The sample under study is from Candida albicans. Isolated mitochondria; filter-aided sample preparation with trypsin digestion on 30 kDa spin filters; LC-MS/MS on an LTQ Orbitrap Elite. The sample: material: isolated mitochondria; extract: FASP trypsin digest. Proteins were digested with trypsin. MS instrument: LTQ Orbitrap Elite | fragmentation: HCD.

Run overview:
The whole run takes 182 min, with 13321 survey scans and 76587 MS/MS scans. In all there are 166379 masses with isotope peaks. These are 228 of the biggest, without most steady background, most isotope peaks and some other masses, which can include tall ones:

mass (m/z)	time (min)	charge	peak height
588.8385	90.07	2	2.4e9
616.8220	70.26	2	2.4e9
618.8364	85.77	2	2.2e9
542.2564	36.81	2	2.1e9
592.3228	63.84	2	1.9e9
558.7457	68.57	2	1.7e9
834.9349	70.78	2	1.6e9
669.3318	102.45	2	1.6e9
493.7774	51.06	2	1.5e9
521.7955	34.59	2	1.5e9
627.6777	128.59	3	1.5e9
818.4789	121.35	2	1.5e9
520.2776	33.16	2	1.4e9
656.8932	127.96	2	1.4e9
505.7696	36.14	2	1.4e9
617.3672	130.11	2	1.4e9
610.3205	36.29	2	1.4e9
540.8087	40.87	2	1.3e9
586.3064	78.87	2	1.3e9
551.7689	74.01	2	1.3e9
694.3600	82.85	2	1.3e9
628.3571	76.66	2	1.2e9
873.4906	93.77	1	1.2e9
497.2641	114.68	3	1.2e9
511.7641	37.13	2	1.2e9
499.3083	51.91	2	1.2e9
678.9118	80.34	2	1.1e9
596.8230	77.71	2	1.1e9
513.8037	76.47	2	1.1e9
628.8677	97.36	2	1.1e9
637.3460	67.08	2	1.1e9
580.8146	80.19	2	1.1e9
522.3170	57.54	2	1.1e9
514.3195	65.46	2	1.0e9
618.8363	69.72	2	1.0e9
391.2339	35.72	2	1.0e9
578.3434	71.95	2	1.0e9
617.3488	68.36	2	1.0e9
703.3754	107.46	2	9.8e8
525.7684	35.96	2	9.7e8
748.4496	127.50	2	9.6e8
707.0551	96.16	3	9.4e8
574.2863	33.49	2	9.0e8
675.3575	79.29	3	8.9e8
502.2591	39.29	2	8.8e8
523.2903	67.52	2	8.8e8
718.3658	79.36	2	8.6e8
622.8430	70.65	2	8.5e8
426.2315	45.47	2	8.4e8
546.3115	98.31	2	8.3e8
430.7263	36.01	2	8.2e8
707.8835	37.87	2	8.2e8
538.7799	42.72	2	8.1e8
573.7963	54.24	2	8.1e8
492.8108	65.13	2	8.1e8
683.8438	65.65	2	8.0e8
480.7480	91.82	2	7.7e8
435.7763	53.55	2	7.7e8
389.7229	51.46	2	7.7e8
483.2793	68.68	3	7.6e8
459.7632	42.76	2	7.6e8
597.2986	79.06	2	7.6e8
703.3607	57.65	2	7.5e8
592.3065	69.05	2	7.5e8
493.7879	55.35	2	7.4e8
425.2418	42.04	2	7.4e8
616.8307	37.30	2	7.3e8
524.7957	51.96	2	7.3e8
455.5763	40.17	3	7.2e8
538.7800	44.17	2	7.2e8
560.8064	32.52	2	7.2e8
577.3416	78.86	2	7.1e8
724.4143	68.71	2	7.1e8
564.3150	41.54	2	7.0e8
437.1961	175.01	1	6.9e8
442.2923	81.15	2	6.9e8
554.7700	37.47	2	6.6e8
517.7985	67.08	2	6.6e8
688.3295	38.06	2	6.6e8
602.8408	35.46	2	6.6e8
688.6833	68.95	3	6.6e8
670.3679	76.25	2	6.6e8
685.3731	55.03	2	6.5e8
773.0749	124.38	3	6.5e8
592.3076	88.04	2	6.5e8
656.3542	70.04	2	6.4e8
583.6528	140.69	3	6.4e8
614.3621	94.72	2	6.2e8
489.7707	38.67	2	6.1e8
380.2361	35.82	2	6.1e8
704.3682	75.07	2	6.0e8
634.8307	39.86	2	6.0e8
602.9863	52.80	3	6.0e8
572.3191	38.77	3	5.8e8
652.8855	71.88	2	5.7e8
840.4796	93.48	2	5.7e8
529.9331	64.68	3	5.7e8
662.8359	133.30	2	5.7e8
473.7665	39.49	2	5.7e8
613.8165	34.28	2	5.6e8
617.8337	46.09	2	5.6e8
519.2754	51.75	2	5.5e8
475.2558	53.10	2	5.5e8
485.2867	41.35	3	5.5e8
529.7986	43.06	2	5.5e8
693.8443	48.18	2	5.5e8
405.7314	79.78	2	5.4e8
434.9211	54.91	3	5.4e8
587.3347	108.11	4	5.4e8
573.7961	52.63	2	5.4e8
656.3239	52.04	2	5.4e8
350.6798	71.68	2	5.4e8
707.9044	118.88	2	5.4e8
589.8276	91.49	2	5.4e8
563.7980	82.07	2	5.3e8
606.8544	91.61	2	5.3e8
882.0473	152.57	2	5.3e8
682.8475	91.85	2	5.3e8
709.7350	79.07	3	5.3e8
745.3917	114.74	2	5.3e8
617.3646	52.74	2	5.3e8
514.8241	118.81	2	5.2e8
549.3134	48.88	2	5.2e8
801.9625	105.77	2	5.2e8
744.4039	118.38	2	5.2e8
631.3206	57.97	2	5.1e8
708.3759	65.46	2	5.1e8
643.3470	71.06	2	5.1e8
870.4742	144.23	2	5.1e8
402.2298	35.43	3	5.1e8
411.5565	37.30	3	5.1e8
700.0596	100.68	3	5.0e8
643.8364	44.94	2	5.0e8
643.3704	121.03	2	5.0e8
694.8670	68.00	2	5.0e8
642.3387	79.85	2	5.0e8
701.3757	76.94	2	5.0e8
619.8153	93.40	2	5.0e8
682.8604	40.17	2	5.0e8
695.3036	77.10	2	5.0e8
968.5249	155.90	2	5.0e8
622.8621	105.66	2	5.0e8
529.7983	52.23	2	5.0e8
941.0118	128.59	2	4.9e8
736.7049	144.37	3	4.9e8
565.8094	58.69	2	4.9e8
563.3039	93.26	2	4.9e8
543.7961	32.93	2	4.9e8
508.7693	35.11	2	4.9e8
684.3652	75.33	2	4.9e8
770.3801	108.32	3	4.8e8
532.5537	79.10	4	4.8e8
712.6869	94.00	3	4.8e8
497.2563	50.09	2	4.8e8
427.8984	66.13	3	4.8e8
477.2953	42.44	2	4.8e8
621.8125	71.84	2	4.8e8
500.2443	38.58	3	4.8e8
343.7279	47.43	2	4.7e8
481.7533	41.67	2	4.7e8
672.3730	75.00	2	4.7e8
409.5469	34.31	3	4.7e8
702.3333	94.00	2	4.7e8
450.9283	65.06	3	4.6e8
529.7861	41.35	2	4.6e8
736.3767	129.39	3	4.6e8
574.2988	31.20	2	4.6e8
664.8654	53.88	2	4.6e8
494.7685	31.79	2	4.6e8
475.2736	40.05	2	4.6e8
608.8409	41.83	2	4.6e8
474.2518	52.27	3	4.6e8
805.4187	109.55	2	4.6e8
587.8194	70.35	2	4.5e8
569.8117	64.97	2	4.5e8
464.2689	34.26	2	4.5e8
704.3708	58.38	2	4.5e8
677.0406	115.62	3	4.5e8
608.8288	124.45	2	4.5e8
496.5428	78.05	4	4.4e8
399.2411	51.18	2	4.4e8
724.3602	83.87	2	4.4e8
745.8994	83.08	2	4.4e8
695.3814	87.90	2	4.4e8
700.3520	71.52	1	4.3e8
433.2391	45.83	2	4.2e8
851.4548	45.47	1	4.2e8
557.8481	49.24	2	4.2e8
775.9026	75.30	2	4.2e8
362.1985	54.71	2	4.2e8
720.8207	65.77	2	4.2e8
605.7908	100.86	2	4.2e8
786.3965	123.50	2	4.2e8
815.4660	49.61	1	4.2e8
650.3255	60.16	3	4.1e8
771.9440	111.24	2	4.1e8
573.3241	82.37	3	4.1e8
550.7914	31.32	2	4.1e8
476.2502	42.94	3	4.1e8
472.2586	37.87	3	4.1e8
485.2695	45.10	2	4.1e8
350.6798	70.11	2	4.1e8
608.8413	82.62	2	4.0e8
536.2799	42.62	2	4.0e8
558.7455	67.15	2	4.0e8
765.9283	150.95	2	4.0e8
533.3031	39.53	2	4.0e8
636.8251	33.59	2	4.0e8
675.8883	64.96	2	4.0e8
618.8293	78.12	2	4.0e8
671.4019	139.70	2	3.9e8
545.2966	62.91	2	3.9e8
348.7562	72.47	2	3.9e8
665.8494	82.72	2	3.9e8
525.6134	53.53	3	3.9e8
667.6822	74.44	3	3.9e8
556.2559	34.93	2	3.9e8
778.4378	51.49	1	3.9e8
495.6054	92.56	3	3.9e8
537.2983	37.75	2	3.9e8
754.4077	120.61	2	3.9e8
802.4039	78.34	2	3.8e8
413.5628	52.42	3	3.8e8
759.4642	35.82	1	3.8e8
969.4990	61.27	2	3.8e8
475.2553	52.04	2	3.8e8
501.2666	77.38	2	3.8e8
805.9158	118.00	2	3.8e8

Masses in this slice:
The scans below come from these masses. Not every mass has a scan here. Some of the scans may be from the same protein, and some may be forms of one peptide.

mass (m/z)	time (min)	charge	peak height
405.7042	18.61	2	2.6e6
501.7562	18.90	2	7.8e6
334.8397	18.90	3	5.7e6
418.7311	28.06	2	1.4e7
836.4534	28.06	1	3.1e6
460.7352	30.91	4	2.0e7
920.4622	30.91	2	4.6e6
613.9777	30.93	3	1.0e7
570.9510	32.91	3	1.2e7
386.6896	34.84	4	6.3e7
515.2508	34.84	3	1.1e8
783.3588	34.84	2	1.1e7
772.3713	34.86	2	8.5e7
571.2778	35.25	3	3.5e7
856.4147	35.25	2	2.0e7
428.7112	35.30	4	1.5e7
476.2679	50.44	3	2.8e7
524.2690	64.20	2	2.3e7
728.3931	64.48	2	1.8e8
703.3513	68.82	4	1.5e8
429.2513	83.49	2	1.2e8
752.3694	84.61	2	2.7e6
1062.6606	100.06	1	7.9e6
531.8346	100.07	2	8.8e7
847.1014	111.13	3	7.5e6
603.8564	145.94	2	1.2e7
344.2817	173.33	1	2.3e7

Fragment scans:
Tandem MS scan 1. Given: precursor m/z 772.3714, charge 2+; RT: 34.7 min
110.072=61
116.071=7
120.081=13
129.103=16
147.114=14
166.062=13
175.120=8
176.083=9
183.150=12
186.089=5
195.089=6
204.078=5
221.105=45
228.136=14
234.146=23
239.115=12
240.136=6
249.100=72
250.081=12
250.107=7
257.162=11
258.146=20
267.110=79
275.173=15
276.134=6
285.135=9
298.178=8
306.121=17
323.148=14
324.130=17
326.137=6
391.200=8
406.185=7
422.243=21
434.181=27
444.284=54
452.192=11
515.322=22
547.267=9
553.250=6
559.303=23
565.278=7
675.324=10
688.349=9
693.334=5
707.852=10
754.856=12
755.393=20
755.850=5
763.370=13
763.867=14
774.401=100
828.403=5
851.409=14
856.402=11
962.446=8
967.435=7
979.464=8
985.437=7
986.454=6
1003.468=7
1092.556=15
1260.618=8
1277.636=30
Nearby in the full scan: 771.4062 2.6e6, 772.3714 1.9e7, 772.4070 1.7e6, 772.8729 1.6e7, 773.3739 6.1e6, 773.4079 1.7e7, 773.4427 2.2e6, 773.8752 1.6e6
Labelled peaks:
110.072,immonium H
120.081,immonium F
129.103,y1-H2O
147.114,y1
186.089,int. GQ
195.089,int. HG
239.115,a2
249.100,b2-H2O
257.162,y2-H2O
258.146,y2-NH3
267.110,b2
275.173,y2
276.134,int. FQ
285.135,int. HF
306.121,b3-H2O
323.148,int. HGQ
324.130,b3
422.243,y3
434.181,b4-H2O
452.192,b4
547.267,b5-H2O
559.303,y4
565.278,b5
675.324,b6-H2O
688.349,y5
693.334,b6
707.852,y11²⁺
763.370,parent-H2O²⁺
763.867,parent-NH3²⁺
828.403,a7
851.409,y6
856.402,b7
962.446,y7-NH3
967.435,b8-H2O
979.464,y7
985.437,b8
1092.556,y8
1260.618,y10-NH3
1277.636,y10
Plausible peptides:
- EHGQLQYEHFQK [0.99]
From: Mitochondrial import inner membrane translocase subunit TIM50 (TIM50, Q59W44)

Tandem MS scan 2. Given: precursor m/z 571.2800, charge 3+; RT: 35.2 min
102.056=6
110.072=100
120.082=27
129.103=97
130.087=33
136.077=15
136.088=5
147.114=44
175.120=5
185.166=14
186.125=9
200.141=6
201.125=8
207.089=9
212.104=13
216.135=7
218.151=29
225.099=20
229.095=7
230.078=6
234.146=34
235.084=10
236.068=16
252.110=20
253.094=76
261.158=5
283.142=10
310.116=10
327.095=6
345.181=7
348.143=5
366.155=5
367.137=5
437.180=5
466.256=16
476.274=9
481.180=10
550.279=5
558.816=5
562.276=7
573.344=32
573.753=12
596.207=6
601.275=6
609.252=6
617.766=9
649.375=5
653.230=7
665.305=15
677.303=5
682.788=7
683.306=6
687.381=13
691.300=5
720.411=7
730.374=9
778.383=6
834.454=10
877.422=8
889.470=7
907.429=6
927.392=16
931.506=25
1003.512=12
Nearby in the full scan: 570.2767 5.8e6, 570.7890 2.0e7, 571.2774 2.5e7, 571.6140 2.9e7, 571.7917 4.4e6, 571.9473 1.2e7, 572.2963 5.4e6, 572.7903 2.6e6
Labelled peaks:
110.072,immonium H
120.082,immonium F
129.103,y1-H2O
130.087,y1-NH3
147.114,y1
186.125,int. GK
200.141,y2-H2O
201.125,y2-NH3
212.104,int. PN
218.151,y2
225.099,a2
229.095,int. GGN
230.078,int. NN(+0.98)
235.084,b2-H2O
252.110,int. HGG
253.094,b2
283.142,int. PNA
310.116,b3
366.155,int. HGGN
367.137,b4
466.256,y9²⁺
481.180,b5
558.816,y11²⁺
596.207,b6
601.275,int. PNAGNF
609.252,b13-NH3²⁺
617.766,b13²⁺
649.375,y6
653.230,b7
682.788,b14-NH3²⁺
691.300,b14²⁺
720.411,y7
730.374,y15²⁺
834.454,y8
931.506,y9
Plausible peptides:
- DHGGNN(+0.98)GKPNAGNFIAK [0.98]
From: Mitochondrial import inner membrane translocase subunit TIM50 (TIM50, Q59W44)

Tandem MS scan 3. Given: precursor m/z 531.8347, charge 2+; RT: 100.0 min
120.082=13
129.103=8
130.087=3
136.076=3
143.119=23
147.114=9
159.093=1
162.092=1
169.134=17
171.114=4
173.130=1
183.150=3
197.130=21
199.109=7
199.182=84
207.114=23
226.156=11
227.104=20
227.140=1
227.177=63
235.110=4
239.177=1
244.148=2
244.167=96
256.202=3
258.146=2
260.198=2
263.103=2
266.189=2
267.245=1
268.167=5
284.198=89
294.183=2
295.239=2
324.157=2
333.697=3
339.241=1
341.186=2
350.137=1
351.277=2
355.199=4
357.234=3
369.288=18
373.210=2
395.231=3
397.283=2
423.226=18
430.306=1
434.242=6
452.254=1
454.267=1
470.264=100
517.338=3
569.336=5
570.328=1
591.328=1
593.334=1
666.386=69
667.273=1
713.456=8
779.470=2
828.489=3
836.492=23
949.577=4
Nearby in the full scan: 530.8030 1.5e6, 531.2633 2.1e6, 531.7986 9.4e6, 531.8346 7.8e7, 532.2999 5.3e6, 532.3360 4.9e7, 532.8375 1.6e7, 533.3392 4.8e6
Labelled peaks:
129.103,y1-H2O
130.087,y1-NH3
143.119,int. LG-CO
147.114,y1
169.134,int. PV-CO
171.114,int. LG
197.130,int. PV
199.109,int. PE-CO
199.182,a2
226.156,y2-H2O
227.104,int. PE
227.140,y2-NH3
227.177,b2
244.167,y2
256.202,a3
266.189,b3-H2O
268.167,int. GIP
284.198,b3
294.183,int. PVP
324.157,int. PEP
333.697,y6²⁺
355.199,y3-H2O
369.288,a4
373.210,y3
397.283,b4
423.226,int. PVPE
452.254,y4-H2O
470.264,y4
569.336,y5
666.386,y6
779.470,y7
836.492,y8
949.577,y9
Plausible peptides:
- LLGIPVPEPK [0.99]
From: Mitochondrial import inner membrane translocase subunit TIM50 (TIM50, Q59W44)
Looks chimeric with: SFDPVSGILK/2 at m/z 531.80, with b2 235.110, y2 260.198, b3 350.137, y4 430.306, y5 517.338, y7 713.456, y8 828.489

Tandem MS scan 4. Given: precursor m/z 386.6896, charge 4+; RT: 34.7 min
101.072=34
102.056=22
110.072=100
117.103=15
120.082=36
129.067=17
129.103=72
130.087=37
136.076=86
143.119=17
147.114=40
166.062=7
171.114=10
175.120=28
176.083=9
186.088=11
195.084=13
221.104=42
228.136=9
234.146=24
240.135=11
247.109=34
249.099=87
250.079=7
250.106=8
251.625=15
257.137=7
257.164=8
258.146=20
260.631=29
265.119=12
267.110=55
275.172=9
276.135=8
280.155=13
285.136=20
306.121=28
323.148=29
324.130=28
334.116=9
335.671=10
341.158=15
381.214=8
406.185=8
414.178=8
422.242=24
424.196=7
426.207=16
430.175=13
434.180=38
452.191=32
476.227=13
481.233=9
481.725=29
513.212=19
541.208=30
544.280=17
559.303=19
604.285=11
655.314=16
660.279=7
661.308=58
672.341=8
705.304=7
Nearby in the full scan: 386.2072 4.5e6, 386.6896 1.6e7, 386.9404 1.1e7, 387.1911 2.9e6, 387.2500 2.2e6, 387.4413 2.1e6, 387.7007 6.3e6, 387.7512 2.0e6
Same neutral mass as scan 1, in a different charge state and at about the same time. Recurring here: scan 1's b2, b3, b4, y1, y2, y3 and y4.
Labelled peaks:
101.072,immonium Q
102.056,a1
110.072,immonium H
120.082,immonium F
129.103,y1-H2O
130.087,y1-NH3
136.076,immonium Y
147.114,y1
186.088,int. GQ
249.099,b2-H2O
258.146,y2-NH3
267.110,b2
275.172,y2
276.135,int. FQ
280.155,y4²⁺
285.136,int. HF
306.121,b3-H2O
323.148,int. HGQ
324.130,b3
335.671,y5-H2O²⁺
414.178,int. EHF
422.242,y3
424.196,a4
426.207,y6²⁺
430.175,int. YEH
434.180,b4-H2O
452.191,b4
481.233,y7-H2O²⁺
481.725,y7-NH3²⁺
559.303,y4
Plausible peptides:
- EHGQLQYEHFQK [0.99]
From: Mitochondrial import inner membrane translocase subunit TIM50 (TIM50, Q59W44)

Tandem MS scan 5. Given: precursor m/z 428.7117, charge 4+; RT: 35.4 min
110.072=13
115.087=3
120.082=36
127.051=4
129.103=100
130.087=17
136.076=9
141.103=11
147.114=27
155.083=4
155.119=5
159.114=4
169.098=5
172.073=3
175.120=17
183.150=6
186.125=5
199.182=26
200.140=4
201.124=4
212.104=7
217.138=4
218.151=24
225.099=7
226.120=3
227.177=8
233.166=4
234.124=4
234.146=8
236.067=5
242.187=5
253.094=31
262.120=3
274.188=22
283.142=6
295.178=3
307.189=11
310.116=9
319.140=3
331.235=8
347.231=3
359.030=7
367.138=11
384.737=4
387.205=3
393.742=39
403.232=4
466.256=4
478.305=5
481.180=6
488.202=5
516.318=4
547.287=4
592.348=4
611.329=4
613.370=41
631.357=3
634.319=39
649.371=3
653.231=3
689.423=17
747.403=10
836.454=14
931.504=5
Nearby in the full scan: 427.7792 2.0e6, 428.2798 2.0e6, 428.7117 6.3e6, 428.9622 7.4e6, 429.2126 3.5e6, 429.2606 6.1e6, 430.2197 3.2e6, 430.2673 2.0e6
The same neutral mass as scan 2, at another charge and at about the same time. Recurring here: that scan's b4, b5, b7, y1, y2, y6, y9 and y9²⁺.
Labelled peaks:
110.072,immonium H
120.082,immonium F
127.051,b2²⁺
129.103,y1-H2O
130.087,y1-NH3
147.114,y1
200.140,y2-H2O
201.124,y2-NH3
218.151,y2
225.099,a2
253.094,b2
283.142,int. PNA
310.116,b3
319.140,int. GNF
331.235,y3
367.138,b4
466.256,y9²⁺
478.305,y4
481.180,b5
488.202,b10-NH3²⁺
592.348,y5
649.371,y6
653.231,b7
931.504,y9
Plausible peptides:
- DHGGNN(+0.98)GKPNAGNFIAK [0.95]
From: Mitochondrial import inner membrane translocase subunit TIM50 (TIM50, Q59W44)

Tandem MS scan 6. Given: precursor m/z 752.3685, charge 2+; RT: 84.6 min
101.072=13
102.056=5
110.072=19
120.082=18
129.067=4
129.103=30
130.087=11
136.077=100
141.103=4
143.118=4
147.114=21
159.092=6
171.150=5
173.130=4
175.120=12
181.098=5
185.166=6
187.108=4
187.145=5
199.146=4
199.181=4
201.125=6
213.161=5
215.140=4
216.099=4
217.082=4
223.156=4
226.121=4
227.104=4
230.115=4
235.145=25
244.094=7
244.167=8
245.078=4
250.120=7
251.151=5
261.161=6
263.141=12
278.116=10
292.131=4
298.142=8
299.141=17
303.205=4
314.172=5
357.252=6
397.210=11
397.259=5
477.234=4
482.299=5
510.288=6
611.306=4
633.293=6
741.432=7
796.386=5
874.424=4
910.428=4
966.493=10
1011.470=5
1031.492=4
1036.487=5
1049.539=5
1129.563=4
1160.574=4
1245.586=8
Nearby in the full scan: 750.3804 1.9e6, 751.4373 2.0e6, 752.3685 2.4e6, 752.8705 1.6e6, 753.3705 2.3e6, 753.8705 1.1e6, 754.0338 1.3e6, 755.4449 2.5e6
Labelled peaks:
101.072,immonium Q
110.072,immonium H
120.082,immonium F
129.103,y1-H2O
130.087,y1-NH3
136.077,immonium Y
147.114,y1
299.141,a2
397.259,y3
1049.539,y8
1160.574,y9-NH3
Plausible peptides:
- YYQDFYNLHIK [0.90]
From: Uncharacterized protein (CAALFM_C106320WA, A0A1D8PDU5)

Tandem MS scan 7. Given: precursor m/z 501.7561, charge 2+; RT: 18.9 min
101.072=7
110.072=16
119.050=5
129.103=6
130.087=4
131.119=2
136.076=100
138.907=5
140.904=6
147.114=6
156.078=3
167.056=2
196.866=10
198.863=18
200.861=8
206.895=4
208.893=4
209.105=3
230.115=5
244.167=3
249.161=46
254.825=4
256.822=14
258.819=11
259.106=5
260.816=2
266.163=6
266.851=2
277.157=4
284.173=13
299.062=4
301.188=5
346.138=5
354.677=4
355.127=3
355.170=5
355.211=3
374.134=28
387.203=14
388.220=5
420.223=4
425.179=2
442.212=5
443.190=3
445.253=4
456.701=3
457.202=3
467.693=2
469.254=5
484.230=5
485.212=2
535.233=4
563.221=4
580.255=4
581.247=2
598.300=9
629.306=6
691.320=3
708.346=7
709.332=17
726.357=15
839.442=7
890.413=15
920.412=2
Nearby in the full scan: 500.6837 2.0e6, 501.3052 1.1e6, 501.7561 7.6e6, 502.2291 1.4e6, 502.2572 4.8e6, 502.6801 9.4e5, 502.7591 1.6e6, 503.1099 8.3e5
Labelled peaks:
101.072,immonium Q
110.072,immonium H
129.103,y1-H2O
130.087,y1-NH3
136.076,immonium Y
147.114,y1
209.105,int. AH
249.161,a2
266.163,y2-H2O
277.157,b2
284.173,y2
354.677,y6-H2O²⁺
355.170,y6-NH3²⁺
355.211,y3
387.203,b3-H2O
420.223,y7²⁺
443.190,int. QENA
469.254,y4
598.300,y5
708.346,y6-H2O
709.332,y6-NH3
726.357,y6
839.442,y7
Plausible peptides:
- YLQENAHK [0.99]
From: Mitochondrial import inner membrane translocase subunit TIM50 (TIM50, Q59W44)

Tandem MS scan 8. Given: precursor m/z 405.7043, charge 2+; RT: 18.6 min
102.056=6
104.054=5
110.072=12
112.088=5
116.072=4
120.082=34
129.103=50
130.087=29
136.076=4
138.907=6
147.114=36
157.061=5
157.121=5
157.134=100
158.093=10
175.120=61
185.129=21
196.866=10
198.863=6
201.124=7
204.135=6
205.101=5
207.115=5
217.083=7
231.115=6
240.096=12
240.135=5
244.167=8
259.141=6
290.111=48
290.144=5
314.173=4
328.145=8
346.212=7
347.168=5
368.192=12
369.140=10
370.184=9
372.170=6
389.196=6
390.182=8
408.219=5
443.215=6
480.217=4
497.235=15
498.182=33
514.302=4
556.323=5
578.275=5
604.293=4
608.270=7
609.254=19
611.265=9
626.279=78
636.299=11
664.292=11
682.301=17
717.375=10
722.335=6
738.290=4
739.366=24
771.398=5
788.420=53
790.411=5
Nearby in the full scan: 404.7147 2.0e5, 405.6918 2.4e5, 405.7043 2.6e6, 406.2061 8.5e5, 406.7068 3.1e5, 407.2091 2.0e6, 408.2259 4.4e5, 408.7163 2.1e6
Labelled peaks:
102.056,immonium E
129.103,y1-H2O
130.087,y1-NH3
147.114,y1
157.134,a2
185.129,b2
314.173,b3
346.212,y3
370.184,y6²⁺
497.235,y4
608.270,y5-H2O
609.254,y5-NH3
626.279,y5
636.299,a6
664.292,b6
722.335,y6-NH3
739.366,y6
Plausible peptides:
- ALEEAQK with a sodium ion in place of a proton (+21.982 Da) (unlocalised) [0.90]
From: Mitochondrial import inner membrane translocase subunit TIM50 (TIM50, Q59W44)

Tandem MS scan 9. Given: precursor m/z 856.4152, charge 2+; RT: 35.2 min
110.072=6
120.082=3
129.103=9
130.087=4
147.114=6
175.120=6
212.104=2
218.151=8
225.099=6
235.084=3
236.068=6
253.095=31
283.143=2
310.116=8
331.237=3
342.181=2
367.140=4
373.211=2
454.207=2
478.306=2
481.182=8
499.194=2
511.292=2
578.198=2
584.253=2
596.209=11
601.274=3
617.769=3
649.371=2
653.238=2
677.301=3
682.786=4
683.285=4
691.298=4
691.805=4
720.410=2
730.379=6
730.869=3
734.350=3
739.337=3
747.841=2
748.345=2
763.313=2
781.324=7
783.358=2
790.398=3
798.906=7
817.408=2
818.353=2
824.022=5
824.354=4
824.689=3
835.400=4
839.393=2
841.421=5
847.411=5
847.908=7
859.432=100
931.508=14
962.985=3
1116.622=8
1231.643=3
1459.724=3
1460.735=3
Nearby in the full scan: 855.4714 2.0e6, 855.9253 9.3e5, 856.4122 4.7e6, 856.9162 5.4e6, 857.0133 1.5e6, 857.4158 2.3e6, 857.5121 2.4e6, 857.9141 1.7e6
Same neutral mass as scan 5, in a different charge state and at about the same time. The peaks in common include scan 5's b5, b7, y1, y2, y3, y4, y6 and y9.
Labelled peaks:
110.072,immonium H
120.082,immonium F
129.103,y1-H2O
130.087,y1-NH3
147.114,y1
212.104,int. PN
218.151,y2
225.099,a2
235.084,b2-H2O
253.095,b2
283.143,int. PNA
310.116,b3
331.237,y3
367.140,b4
454.207,int. PNAGN
478.306,y4
481.182,b5
578.198,b6-H2O
596.209,b6
601.274,int. PNAGNF
617.769,b13²⁺
649.371,y6
653.238,b7
682.786,b14-NH3²⁺
683.285,b14-NH3²⁺ 13C
691.298,b14²⁺
691.805,b14²⁺ 13C
720.410,y7
730.379,y15²⁺
739.337,b15-NH3²⁺
747.841,b15²⁺
748.345,b15²⁺ 13C
763.313,b8-H2O
781.324,b8
783.358,b16²⁺
790.398,y16-NH3²⁺
798.906,y16²⁺
847.411,parent-H2O²⁺
847.908,parent-NH3²⁺
931.508,y9
1116.622,y11
1231.643,y12
1459.724,y15
1460.735,y15 13C
Plausible peptides:
- DHGGNN(+0.98)GKPNAGNFIAK [0.99]
From: Mitochondrial import inner membrane translocase subunit TIM50 (TIM50, Q59W44)

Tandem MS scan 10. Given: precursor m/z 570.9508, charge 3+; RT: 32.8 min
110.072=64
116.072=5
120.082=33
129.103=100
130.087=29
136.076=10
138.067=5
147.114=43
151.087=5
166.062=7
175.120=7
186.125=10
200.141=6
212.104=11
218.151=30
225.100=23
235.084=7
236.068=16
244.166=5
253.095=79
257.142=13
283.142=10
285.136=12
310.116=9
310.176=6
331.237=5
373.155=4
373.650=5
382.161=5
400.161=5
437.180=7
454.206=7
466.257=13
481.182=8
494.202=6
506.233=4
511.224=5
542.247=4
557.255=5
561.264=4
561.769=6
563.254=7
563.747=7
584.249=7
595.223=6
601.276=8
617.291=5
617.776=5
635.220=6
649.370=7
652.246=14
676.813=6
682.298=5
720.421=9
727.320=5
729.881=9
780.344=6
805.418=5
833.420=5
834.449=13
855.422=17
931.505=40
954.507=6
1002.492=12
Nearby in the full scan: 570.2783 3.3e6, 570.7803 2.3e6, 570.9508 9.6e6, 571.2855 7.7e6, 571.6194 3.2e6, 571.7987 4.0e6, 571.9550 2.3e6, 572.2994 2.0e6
Compared with scan 9, the neutral mass is about 0.99 Da lighter. The peaks in common include scan 9's b2, b3, b5, y1, y2, y3, y6 and y9. Shifted by that mass, divided by the ion's charge: scan 9's b6 to 595.223, b7 to 652.246, b8 to 780.344, y15²⁺ to 729.881.
Labelled peaks:
110.072,immonium H
120.082,immonium F
129.103,y1-H2O
130.087,y1-NH3
147.114,y1
186.125,int. GK
200.141,y2-H2O
212.104,int. PN
218.151,y2
225.100,a2
235.084,b2-H2O
253.095,b2
283.142,int. PNA
310.116,b3
331.237,y3
382.161,b8-NH3²⁺
454.206,int. PNAGN
466.257,y9²⁺
481.182,b5
595.223,b6
601.276,int. PNAGNF
635.220,b7-NH3
649.370,y6
652.246,b7
682.298,b14-NH3²⁺
729.881,y15²⁺
780.344,b8
834.449,y8
931.505,y9
Plausible peptides:
- DHGGNNGKPNAGNFIAK [0.99]
From: Mitochondrial import inner membrane translocase subunit TIM50 (TIM50, Q59W44)

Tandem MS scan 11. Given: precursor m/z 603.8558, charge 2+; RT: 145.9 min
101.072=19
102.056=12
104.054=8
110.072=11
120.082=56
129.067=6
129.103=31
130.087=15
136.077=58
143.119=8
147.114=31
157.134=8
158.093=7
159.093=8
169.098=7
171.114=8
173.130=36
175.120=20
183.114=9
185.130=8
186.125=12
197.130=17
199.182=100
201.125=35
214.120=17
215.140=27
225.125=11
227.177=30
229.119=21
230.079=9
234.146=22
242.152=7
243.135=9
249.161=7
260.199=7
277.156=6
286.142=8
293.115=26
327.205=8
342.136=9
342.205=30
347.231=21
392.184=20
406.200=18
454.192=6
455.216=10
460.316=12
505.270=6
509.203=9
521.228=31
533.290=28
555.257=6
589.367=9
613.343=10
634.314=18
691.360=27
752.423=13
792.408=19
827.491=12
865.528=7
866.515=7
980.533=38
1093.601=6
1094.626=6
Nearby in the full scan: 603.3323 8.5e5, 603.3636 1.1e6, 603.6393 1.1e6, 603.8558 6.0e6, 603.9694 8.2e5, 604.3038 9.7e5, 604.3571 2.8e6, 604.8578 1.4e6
Labelled peaks:
102.056,immonium E
129.103,y1-H2O
130.087,y1-NH3
136.077,immonium Y
147.114,y1
199.182,a2
227.177,b2
234.146,y2
342.205,b3
347.231,y3
392.184,int. DLY
406.200,int. LYE
460.316,y4
505.270,int. LDLY
521.228,int. DLYE
752.423,y6
980.533,y8
Plausible peptides:
- LLDLYEILSK [0.99]
From: Uncharacterized protein (CAALFM_C106320WA, A0A1D8PDU5)

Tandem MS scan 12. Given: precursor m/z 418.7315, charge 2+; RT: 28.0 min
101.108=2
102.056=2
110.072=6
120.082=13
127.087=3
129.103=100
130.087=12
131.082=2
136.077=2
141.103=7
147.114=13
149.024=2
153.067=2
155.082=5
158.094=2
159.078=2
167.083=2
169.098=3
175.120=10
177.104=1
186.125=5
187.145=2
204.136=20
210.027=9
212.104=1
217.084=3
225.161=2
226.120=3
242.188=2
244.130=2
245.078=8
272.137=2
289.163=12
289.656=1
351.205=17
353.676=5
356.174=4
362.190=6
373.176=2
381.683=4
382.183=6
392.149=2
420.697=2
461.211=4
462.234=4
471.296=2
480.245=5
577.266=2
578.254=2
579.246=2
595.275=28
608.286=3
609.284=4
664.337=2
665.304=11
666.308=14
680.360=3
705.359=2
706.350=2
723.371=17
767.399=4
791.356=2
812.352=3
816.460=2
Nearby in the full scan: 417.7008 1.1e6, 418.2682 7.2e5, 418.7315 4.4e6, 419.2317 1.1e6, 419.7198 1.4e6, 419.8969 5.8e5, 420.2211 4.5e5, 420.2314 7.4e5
Labelled peaks:
101.108,immonium K
102.056,immonium E
120.082,immonium F
129.103,y1-H2O
130.087,y1-NH3
147.114,y1
186.125,y2-H2O
204.136,y2
225.161,b2-NH3
242.188,b2
351.205,y3
353.676,y6-NH3²⁺
362.190,y6²⁺
373.176,int. KDE
392.149,int. DEF
462.234,y4-H2O
480.245,y4
577.266,y5-H2O
578.254,y5-NH3
595.275,y5
705.359,y6-H2O
706.350,y6-NH3
723.371,y6
Plausible peptides:
- LKDEFGK [0.99]
From: Mitochondrial import inner membrane translocase subunit TIM50 (TIM50, Q59W44)
Looks chimeric with: APGFGDNR/2 at m/z 417.20, with b2 169.098, y1 175.120, b3 226.120, y2 289.163, y4 461.211, y5 608.286, y6 665.304

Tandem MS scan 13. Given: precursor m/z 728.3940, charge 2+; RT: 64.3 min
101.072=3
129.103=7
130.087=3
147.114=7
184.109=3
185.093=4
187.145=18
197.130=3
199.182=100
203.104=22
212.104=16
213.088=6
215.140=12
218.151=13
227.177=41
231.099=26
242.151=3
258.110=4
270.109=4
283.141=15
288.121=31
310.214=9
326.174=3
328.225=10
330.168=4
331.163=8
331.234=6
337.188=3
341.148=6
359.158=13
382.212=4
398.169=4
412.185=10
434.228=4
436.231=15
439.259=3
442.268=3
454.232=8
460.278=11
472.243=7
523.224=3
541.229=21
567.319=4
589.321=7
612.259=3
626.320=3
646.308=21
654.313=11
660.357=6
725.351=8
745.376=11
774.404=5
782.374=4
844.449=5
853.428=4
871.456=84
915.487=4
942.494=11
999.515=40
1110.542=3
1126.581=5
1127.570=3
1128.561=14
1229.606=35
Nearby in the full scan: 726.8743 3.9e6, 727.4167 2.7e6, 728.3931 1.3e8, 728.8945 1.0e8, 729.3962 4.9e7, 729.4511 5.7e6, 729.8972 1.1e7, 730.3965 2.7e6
Labelled peaks:
129.103,y1-H2O
130.087,y1-NH3
147.114,y1
184.109,int. PN-CO
187.145,int. IT-CO
197.130,int. IT-H2O
199.182,a2
203.104,int. TE-CO
212.104,int. PN
213.088,int. TE-H2O
215.140,int. IT
218.151,y2
227.177,b2
231.099,int. TE
258.110,int. EGA
270.109,int. TEG-H2O
283.141,int. APN
288.121,int. TEG
310.214,b3-H2O
328.225,b3
331.234,y3
359.158,int. TEGA
412.185,int. PNAE
436.231,y8²⁺
439.259,b4-H2O
442.268,y4-H2O
460.278,y4
541.229,int. PNAEE
567.319,b6-H2O
589.321,y5
654.313,int. PNAEEI
660.357,y6
774.404,y7
871.456,y8
942.494,y9
999.515,y10
1110.542,y11-H2O
1128.561,y11
1229.606,y12
Plausible peptides:
- LITEGAPNAEEIAK [0.99]
From: Mitochondrial import inner membrane translocase subunit TIM50 (TIM50, Q59W44)

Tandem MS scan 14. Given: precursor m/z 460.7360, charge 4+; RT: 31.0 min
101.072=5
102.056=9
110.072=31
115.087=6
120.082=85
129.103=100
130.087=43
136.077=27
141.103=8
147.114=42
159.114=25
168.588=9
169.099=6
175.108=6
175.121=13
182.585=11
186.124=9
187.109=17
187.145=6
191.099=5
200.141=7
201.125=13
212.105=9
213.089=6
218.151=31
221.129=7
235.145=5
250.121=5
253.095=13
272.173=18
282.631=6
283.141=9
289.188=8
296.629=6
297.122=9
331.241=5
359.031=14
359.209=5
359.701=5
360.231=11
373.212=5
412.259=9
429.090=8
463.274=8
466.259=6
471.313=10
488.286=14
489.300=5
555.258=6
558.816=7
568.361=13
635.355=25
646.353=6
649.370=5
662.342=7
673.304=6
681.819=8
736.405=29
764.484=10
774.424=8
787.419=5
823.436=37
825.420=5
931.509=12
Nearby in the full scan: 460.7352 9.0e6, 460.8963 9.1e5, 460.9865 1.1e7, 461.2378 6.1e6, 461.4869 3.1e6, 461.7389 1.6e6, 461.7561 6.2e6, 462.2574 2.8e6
Compared with scan 2, the neutral mass is about 128.10 Da heavier. Recurring here: that scan's y1, y2, y6, y9, y9²⁺ and y11²⁺. Shifted by that mass, divided by the ion's charge: that scan's b13²⁺ to 681.819 (b14²⁺ here).
Labelled peaks:
110.072,immonium H
120.082,immonium F
129.103,y1-H2O
130.087,y1-NH3
147.114,y1
182.585,b3-NH3²⁺
191.099,b3²⁺
200.141,y2-H2O
201.125,y2-NH3
218.151,y2
283.141,int. PNA
296.629,b6-NH3²⁺
331.241,y3
466.259,y9²⁺
558.816,y11²⁺
649.370,y6
673.304,b14-NH3²⁺
681.819,b14²⁺
931.509,y9
Plausible peptides:
- KDHGGNN(+0.98)GKPNAGNFIAK [0.75]
- KDHGGN(+0.98)NGKPNAGNFIAK [0.15]
Localization is not certain.
From: Mitochondrial import inner membrane translocase subunit TIM50 (TIM50, Q59W44)

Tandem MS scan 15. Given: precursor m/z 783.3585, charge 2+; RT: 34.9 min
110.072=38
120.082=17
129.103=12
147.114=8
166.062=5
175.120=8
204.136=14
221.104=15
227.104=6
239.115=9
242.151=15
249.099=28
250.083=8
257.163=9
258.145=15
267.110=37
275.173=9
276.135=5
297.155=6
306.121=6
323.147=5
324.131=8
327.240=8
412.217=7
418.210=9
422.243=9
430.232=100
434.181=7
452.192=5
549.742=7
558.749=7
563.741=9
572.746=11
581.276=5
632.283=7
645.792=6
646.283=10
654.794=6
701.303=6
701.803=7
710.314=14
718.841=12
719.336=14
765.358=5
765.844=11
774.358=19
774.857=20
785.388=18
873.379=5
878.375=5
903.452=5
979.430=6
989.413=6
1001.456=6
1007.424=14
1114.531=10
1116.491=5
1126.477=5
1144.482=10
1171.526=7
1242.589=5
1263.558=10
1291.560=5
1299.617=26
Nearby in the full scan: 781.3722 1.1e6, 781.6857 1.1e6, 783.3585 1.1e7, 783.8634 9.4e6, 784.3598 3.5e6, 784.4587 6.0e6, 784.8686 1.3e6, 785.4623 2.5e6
Against scan 4, the neutral mass is about 21.97 Da heavier. Shared peaks include scan 4's b2, b3, b4, y1, y2 and y3.
Labelled peaks:
110.072,immonium H
120.082,immonium F
129.103,y1-H2O
147.114,y1
239.115,a2
242.151,int. QL
249.099,b2-H2O
257.163,y2-H2O
258.145,y2-NH3
267.110,b2
275.173,y2
276.135,int. FQ
306.121,b3-H2O
323.147,int. HGQ
324.131,b3
422.243,y3
434.181,b4-H2O
452.192,b4
563.741,b9-H2O²⁺
572.746,b9²⁺
646.283,b10²⁺
701.303,b11-H2O²⁺
701.803,b11-NH3²⁺
718.841,y11²⁺
774.358,parent-H2O²⁺
774.857,parent-NH3²⁺
873.379,y6
979.430,a8
989.413,b8-H2O
1001.456,y7
1007.424,b8
1114.531,y8
1116.491,a9
1126.477,b9-H2O
1144.482,b9
1242.589,y9
1263.558,a10
1291.560,b10
1299.617,y10
Plausible peptides:
- EHGQLQYEHFQK with a sodium ion in place of a proton (+21.982 Da) (unlocalised) [0.90]
From: Mitochondrial import inner membrane translocase subunit TIM50 (TIM50, Q59W44)

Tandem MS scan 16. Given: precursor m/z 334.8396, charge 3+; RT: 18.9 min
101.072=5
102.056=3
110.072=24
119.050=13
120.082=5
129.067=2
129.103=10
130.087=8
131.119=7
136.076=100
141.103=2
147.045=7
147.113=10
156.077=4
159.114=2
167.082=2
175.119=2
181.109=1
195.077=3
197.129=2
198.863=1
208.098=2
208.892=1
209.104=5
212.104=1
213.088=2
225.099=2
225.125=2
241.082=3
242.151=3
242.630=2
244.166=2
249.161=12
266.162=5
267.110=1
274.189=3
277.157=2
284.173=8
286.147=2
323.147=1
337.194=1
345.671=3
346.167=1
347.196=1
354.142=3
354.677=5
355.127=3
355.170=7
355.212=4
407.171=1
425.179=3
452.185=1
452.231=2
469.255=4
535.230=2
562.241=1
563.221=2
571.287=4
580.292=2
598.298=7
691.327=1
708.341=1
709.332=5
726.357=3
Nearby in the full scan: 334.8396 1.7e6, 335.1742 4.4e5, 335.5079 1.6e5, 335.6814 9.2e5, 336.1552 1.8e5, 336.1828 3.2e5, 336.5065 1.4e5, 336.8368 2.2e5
Same neutral mass as scan 7, at another charge and at about the same time. The peaks in common include that scan's b2, y1, y2, y3, y4, y5 and y6.
Labelled peaks:
101.072,immonium Q
102.056,immonium E
110.072,immonium H
129.103,y1-H2O
130.087,y1-NH3
136.076,immonium Y
147.113,y1
181.109,int. AH-CO
209.104,int. AH
242.151,int. LQ
249.161,a2
266.162,y2-H2O
277.157,b2
284.173,y2
323.147,int. NAH
354.677,y6-H2O²⁺
355.170,y6-NH3²⁺
355.212,y3
452.231,y4-NH3
469.255,y4
580.292,y5-H2O
598.298,y5
708.341,y6-H2O
709.332,y6-NH3
726.357,y6
Plausible peptides:
- YLQENAHK [0.99]
From: Mitochondrial import inner membrane translocase subunit TIM50 (TIM50, Q59W44)

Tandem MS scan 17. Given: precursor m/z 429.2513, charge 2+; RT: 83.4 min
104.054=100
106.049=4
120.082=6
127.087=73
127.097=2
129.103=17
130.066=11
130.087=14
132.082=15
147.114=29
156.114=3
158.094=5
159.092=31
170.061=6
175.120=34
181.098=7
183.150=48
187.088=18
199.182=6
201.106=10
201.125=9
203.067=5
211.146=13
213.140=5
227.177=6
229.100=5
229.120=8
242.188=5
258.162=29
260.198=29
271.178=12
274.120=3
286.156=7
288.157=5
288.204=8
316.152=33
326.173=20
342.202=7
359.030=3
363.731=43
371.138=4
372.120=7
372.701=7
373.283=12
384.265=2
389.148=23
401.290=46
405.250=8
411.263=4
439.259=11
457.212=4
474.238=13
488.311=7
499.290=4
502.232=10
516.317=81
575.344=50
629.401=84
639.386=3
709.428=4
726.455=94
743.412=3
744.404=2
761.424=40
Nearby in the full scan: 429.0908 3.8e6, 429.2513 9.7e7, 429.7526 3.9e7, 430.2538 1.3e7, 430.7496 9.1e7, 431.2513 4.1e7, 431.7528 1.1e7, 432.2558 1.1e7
Labelled peaks:
104.054,immonium M
158.094,y1-NH3
175.120,y1
183.150,int. PL-CO
199.182,int. II-CO
201.106,a2
201.125,int. LD-CO
211.146,int. PL
227.177,int. II
229.100,b2
229.120,int. LD
271.178,y2-NH3
288.204,y2
326.173,int. PLD
342.202,int. LDI
363.731,y6²⁺
384.265,y3-NH3
401.290,y3
439.259,int. PLDI
457.212,b4
499.290,y4-NH3
516.317,y4
629.401,y5
709.428,y6-NH3
726.455,y6
Plausible peptides:
- MPLDIIR [0.65]
- MPLDLIR [0.35]
The sequence fits with Ile and with Leu.
From: Mitochondrial import inner membrane translocase subunit TIM50 (TIM50, Q59W44)

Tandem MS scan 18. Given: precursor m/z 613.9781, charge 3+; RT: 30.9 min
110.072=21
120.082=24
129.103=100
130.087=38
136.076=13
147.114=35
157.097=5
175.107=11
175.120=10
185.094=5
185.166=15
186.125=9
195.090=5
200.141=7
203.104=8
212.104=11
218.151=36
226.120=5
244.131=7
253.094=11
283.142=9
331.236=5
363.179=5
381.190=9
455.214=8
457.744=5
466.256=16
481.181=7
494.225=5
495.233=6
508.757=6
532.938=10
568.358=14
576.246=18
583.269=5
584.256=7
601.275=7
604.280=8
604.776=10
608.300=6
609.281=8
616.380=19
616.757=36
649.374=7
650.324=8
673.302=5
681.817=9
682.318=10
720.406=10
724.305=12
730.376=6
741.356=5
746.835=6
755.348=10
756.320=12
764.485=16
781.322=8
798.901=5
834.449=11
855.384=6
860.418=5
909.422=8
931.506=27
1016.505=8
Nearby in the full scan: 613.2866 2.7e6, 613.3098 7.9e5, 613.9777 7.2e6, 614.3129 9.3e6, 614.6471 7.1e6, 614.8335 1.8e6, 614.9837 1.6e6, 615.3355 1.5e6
Relative to scan 2, the neutral mass is about 128.09 Da heavier. Shared peaks include that scan's y1, y2, y6, y7, y8, y9, y9²⁺ and y15²⁺. Shifted by that mass: that scan's b2 to 381.190 (b3 here), b4 to 495.233 (b5 here), b5 to 609.281 (b6 here), b6 to 724.305 (b7 here), b7 to 781.322 (b8 here).
Labelled peaks:
110.072,immonium H
120.082,immonium F
129.103,y1-H2O
130.087,y1-NH3
147.114,y1
186.125,int. GK
195.090,int. HG
200.141,y2-H2O
212.104,int. PN
218.151,y2
226.120,b2-H2O
244.131,b2
253.094,int. DH
283.142,int. PNA
331.236,y3
363.179,b3-H2O
381.190,b3
455.214,b9²⁺
457.744,y9-NH3²⁺
466.256,y9²⁺
495.233,b5
532.938,y16³⁺
601.275,int. PNAGNF
608.300,parent-NH3³⁺
609.281,b6
649.374,y6
673.302,b14-NH3²⁺
681.817,b14²⁺
682.318,b14²⁺ 13C
720.406,y7
724.305,b7
730.376,y15²⁺
746.835,b15-NH3²⁺
755.348,b15²⁺
781.322,b8
798.901,y16²⁺
834.449,y8
909.422,b9
931.506,y9
Plausible peptides:
- KDHGGNN(+0.98)GKPNAGNFIAK [0.95]
From: Mitochondrial import inner membrane translocase subunit TIM50 (TIM50, Q59W44)

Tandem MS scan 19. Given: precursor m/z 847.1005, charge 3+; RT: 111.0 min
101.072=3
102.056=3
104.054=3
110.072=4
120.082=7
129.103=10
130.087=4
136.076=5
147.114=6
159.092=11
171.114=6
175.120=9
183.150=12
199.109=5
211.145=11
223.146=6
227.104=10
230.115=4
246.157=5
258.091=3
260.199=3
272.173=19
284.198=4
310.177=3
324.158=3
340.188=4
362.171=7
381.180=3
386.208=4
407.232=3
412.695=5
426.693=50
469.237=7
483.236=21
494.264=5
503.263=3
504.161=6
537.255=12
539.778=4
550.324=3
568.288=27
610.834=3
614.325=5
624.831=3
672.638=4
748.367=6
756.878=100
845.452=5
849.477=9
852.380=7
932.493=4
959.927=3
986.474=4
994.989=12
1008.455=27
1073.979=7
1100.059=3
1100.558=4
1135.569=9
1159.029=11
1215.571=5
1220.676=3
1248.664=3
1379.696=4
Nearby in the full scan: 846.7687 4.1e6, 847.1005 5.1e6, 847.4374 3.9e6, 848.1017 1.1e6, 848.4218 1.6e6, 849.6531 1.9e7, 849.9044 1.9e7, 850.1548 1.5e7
Labelled peaks:
101.072,immonium Q
102.056,immonium E
104.054,immonium M
129.103,y1-H2O
130.087,y1-NH3
147.114,y1
183.150,a2
211.145,b2
260.199,y2
340.188,b3
550.324,b5
986.474,y17-NH3²⁺
994.989,y17²⁺
1100.059,y19²⁺
1100.558,y19²⁺ 13C
Plausible peptides:
- LPEPIPTQNNDDENKEISMLLK at M+1 [0.60]
From: Uncharacterized protein (CAALFM_C106320WA, A0A1D8PDU5), if the peptide is right

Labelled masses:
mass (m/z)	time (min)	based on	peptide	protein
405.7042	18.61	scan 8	ALEEAQK and a sodium ion in place of a proton (+21.982 Da), position not fixed by the fragments	TIM50
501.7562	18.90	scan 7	YLQENAHK	TIM50
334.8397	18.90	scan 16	YLQENAHK	TIM50
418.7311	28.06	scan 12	LKDEFGK	TIM50
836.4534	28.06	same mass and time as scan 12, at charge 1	LKDEFGK	TIM50
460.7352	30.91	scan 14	KDHGGNN(+0.98)GKPNAGNFIAK (site uncertain)	TIM50
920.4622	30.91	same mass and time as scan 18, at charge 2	KDHGGNN(+0.98)GKPNAGNFIAK	TIM50
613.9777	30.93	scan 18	KDHGGNN(+0.98)GKPNAGNFIAK	TIM50
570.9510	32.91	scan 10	DHGGNNGKPNAGNFIAK	TIM50
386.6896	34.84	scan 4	EHGQLQYEHFQK	TIM50
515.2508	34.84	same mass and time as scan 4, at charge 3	EHGQLQYEHFQK	TIM50
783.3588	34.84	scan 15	EHGQLQYEHFQK with a sodium ion in place of a proton (+21.982 Da) (unlocalised)	TIM50
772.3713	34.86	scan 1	EHGQLQYEHFQK	TIM50
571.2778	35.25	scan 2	DHGGNN(+0.98)GKPNAGNFIAK	TIM50
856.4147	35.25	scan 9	DHGGNN(+0.98)GKPNAGNFIAK	TIM50
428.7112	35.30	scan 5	DHGGNN(+0.98)GKPNAGNFIAK	TIM50
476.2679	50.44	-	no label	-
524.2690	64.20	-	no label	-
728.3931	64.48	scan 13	LITEGAPNAEEIAK	TIM50
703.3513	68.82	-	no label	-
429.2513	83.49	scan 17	MPLDIIR (I or L uncertain)	TIM50
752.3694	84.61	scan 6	YYQDFYNLHIK	Uncharacterized protein (A0A1D8PDU5)
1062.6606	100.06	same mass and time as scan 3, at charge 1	LLGIPVPEPK	TIM50
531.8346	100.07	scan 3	LLGIPVPEPK	TIM50
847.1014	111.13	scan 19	LPEPIPTQNNDDENKEISMLLK at M+1 (uncertain)	Uncharacterized protein (A0A1D8PDU5), if the peptide is right
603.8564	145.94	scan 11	LLDLYEILSK	Uncharacterized protein (A0A1D8PDU5)
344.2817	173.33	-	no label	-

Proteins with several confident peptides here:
- Scans 1, 2, 3, 4, 5, 7, 8, 9, 10, 12, 13, 14, 15, 16, 17 and 18: 9 peptides of Mitochondrial import inner membrane translocase subunit TIM50 (TIM50, Q59W44). These scans cover residues 364-418, 426-432, 438-451 and 457-463 of its 469 residues.
- Scans 6 and 11: 2 peptides of Uncharacterized protein (CAALFM_C106320WA, A0A1D8PDU5). These scans cover residues 198-218 of its 798 residues. Scan 19 may belong here too.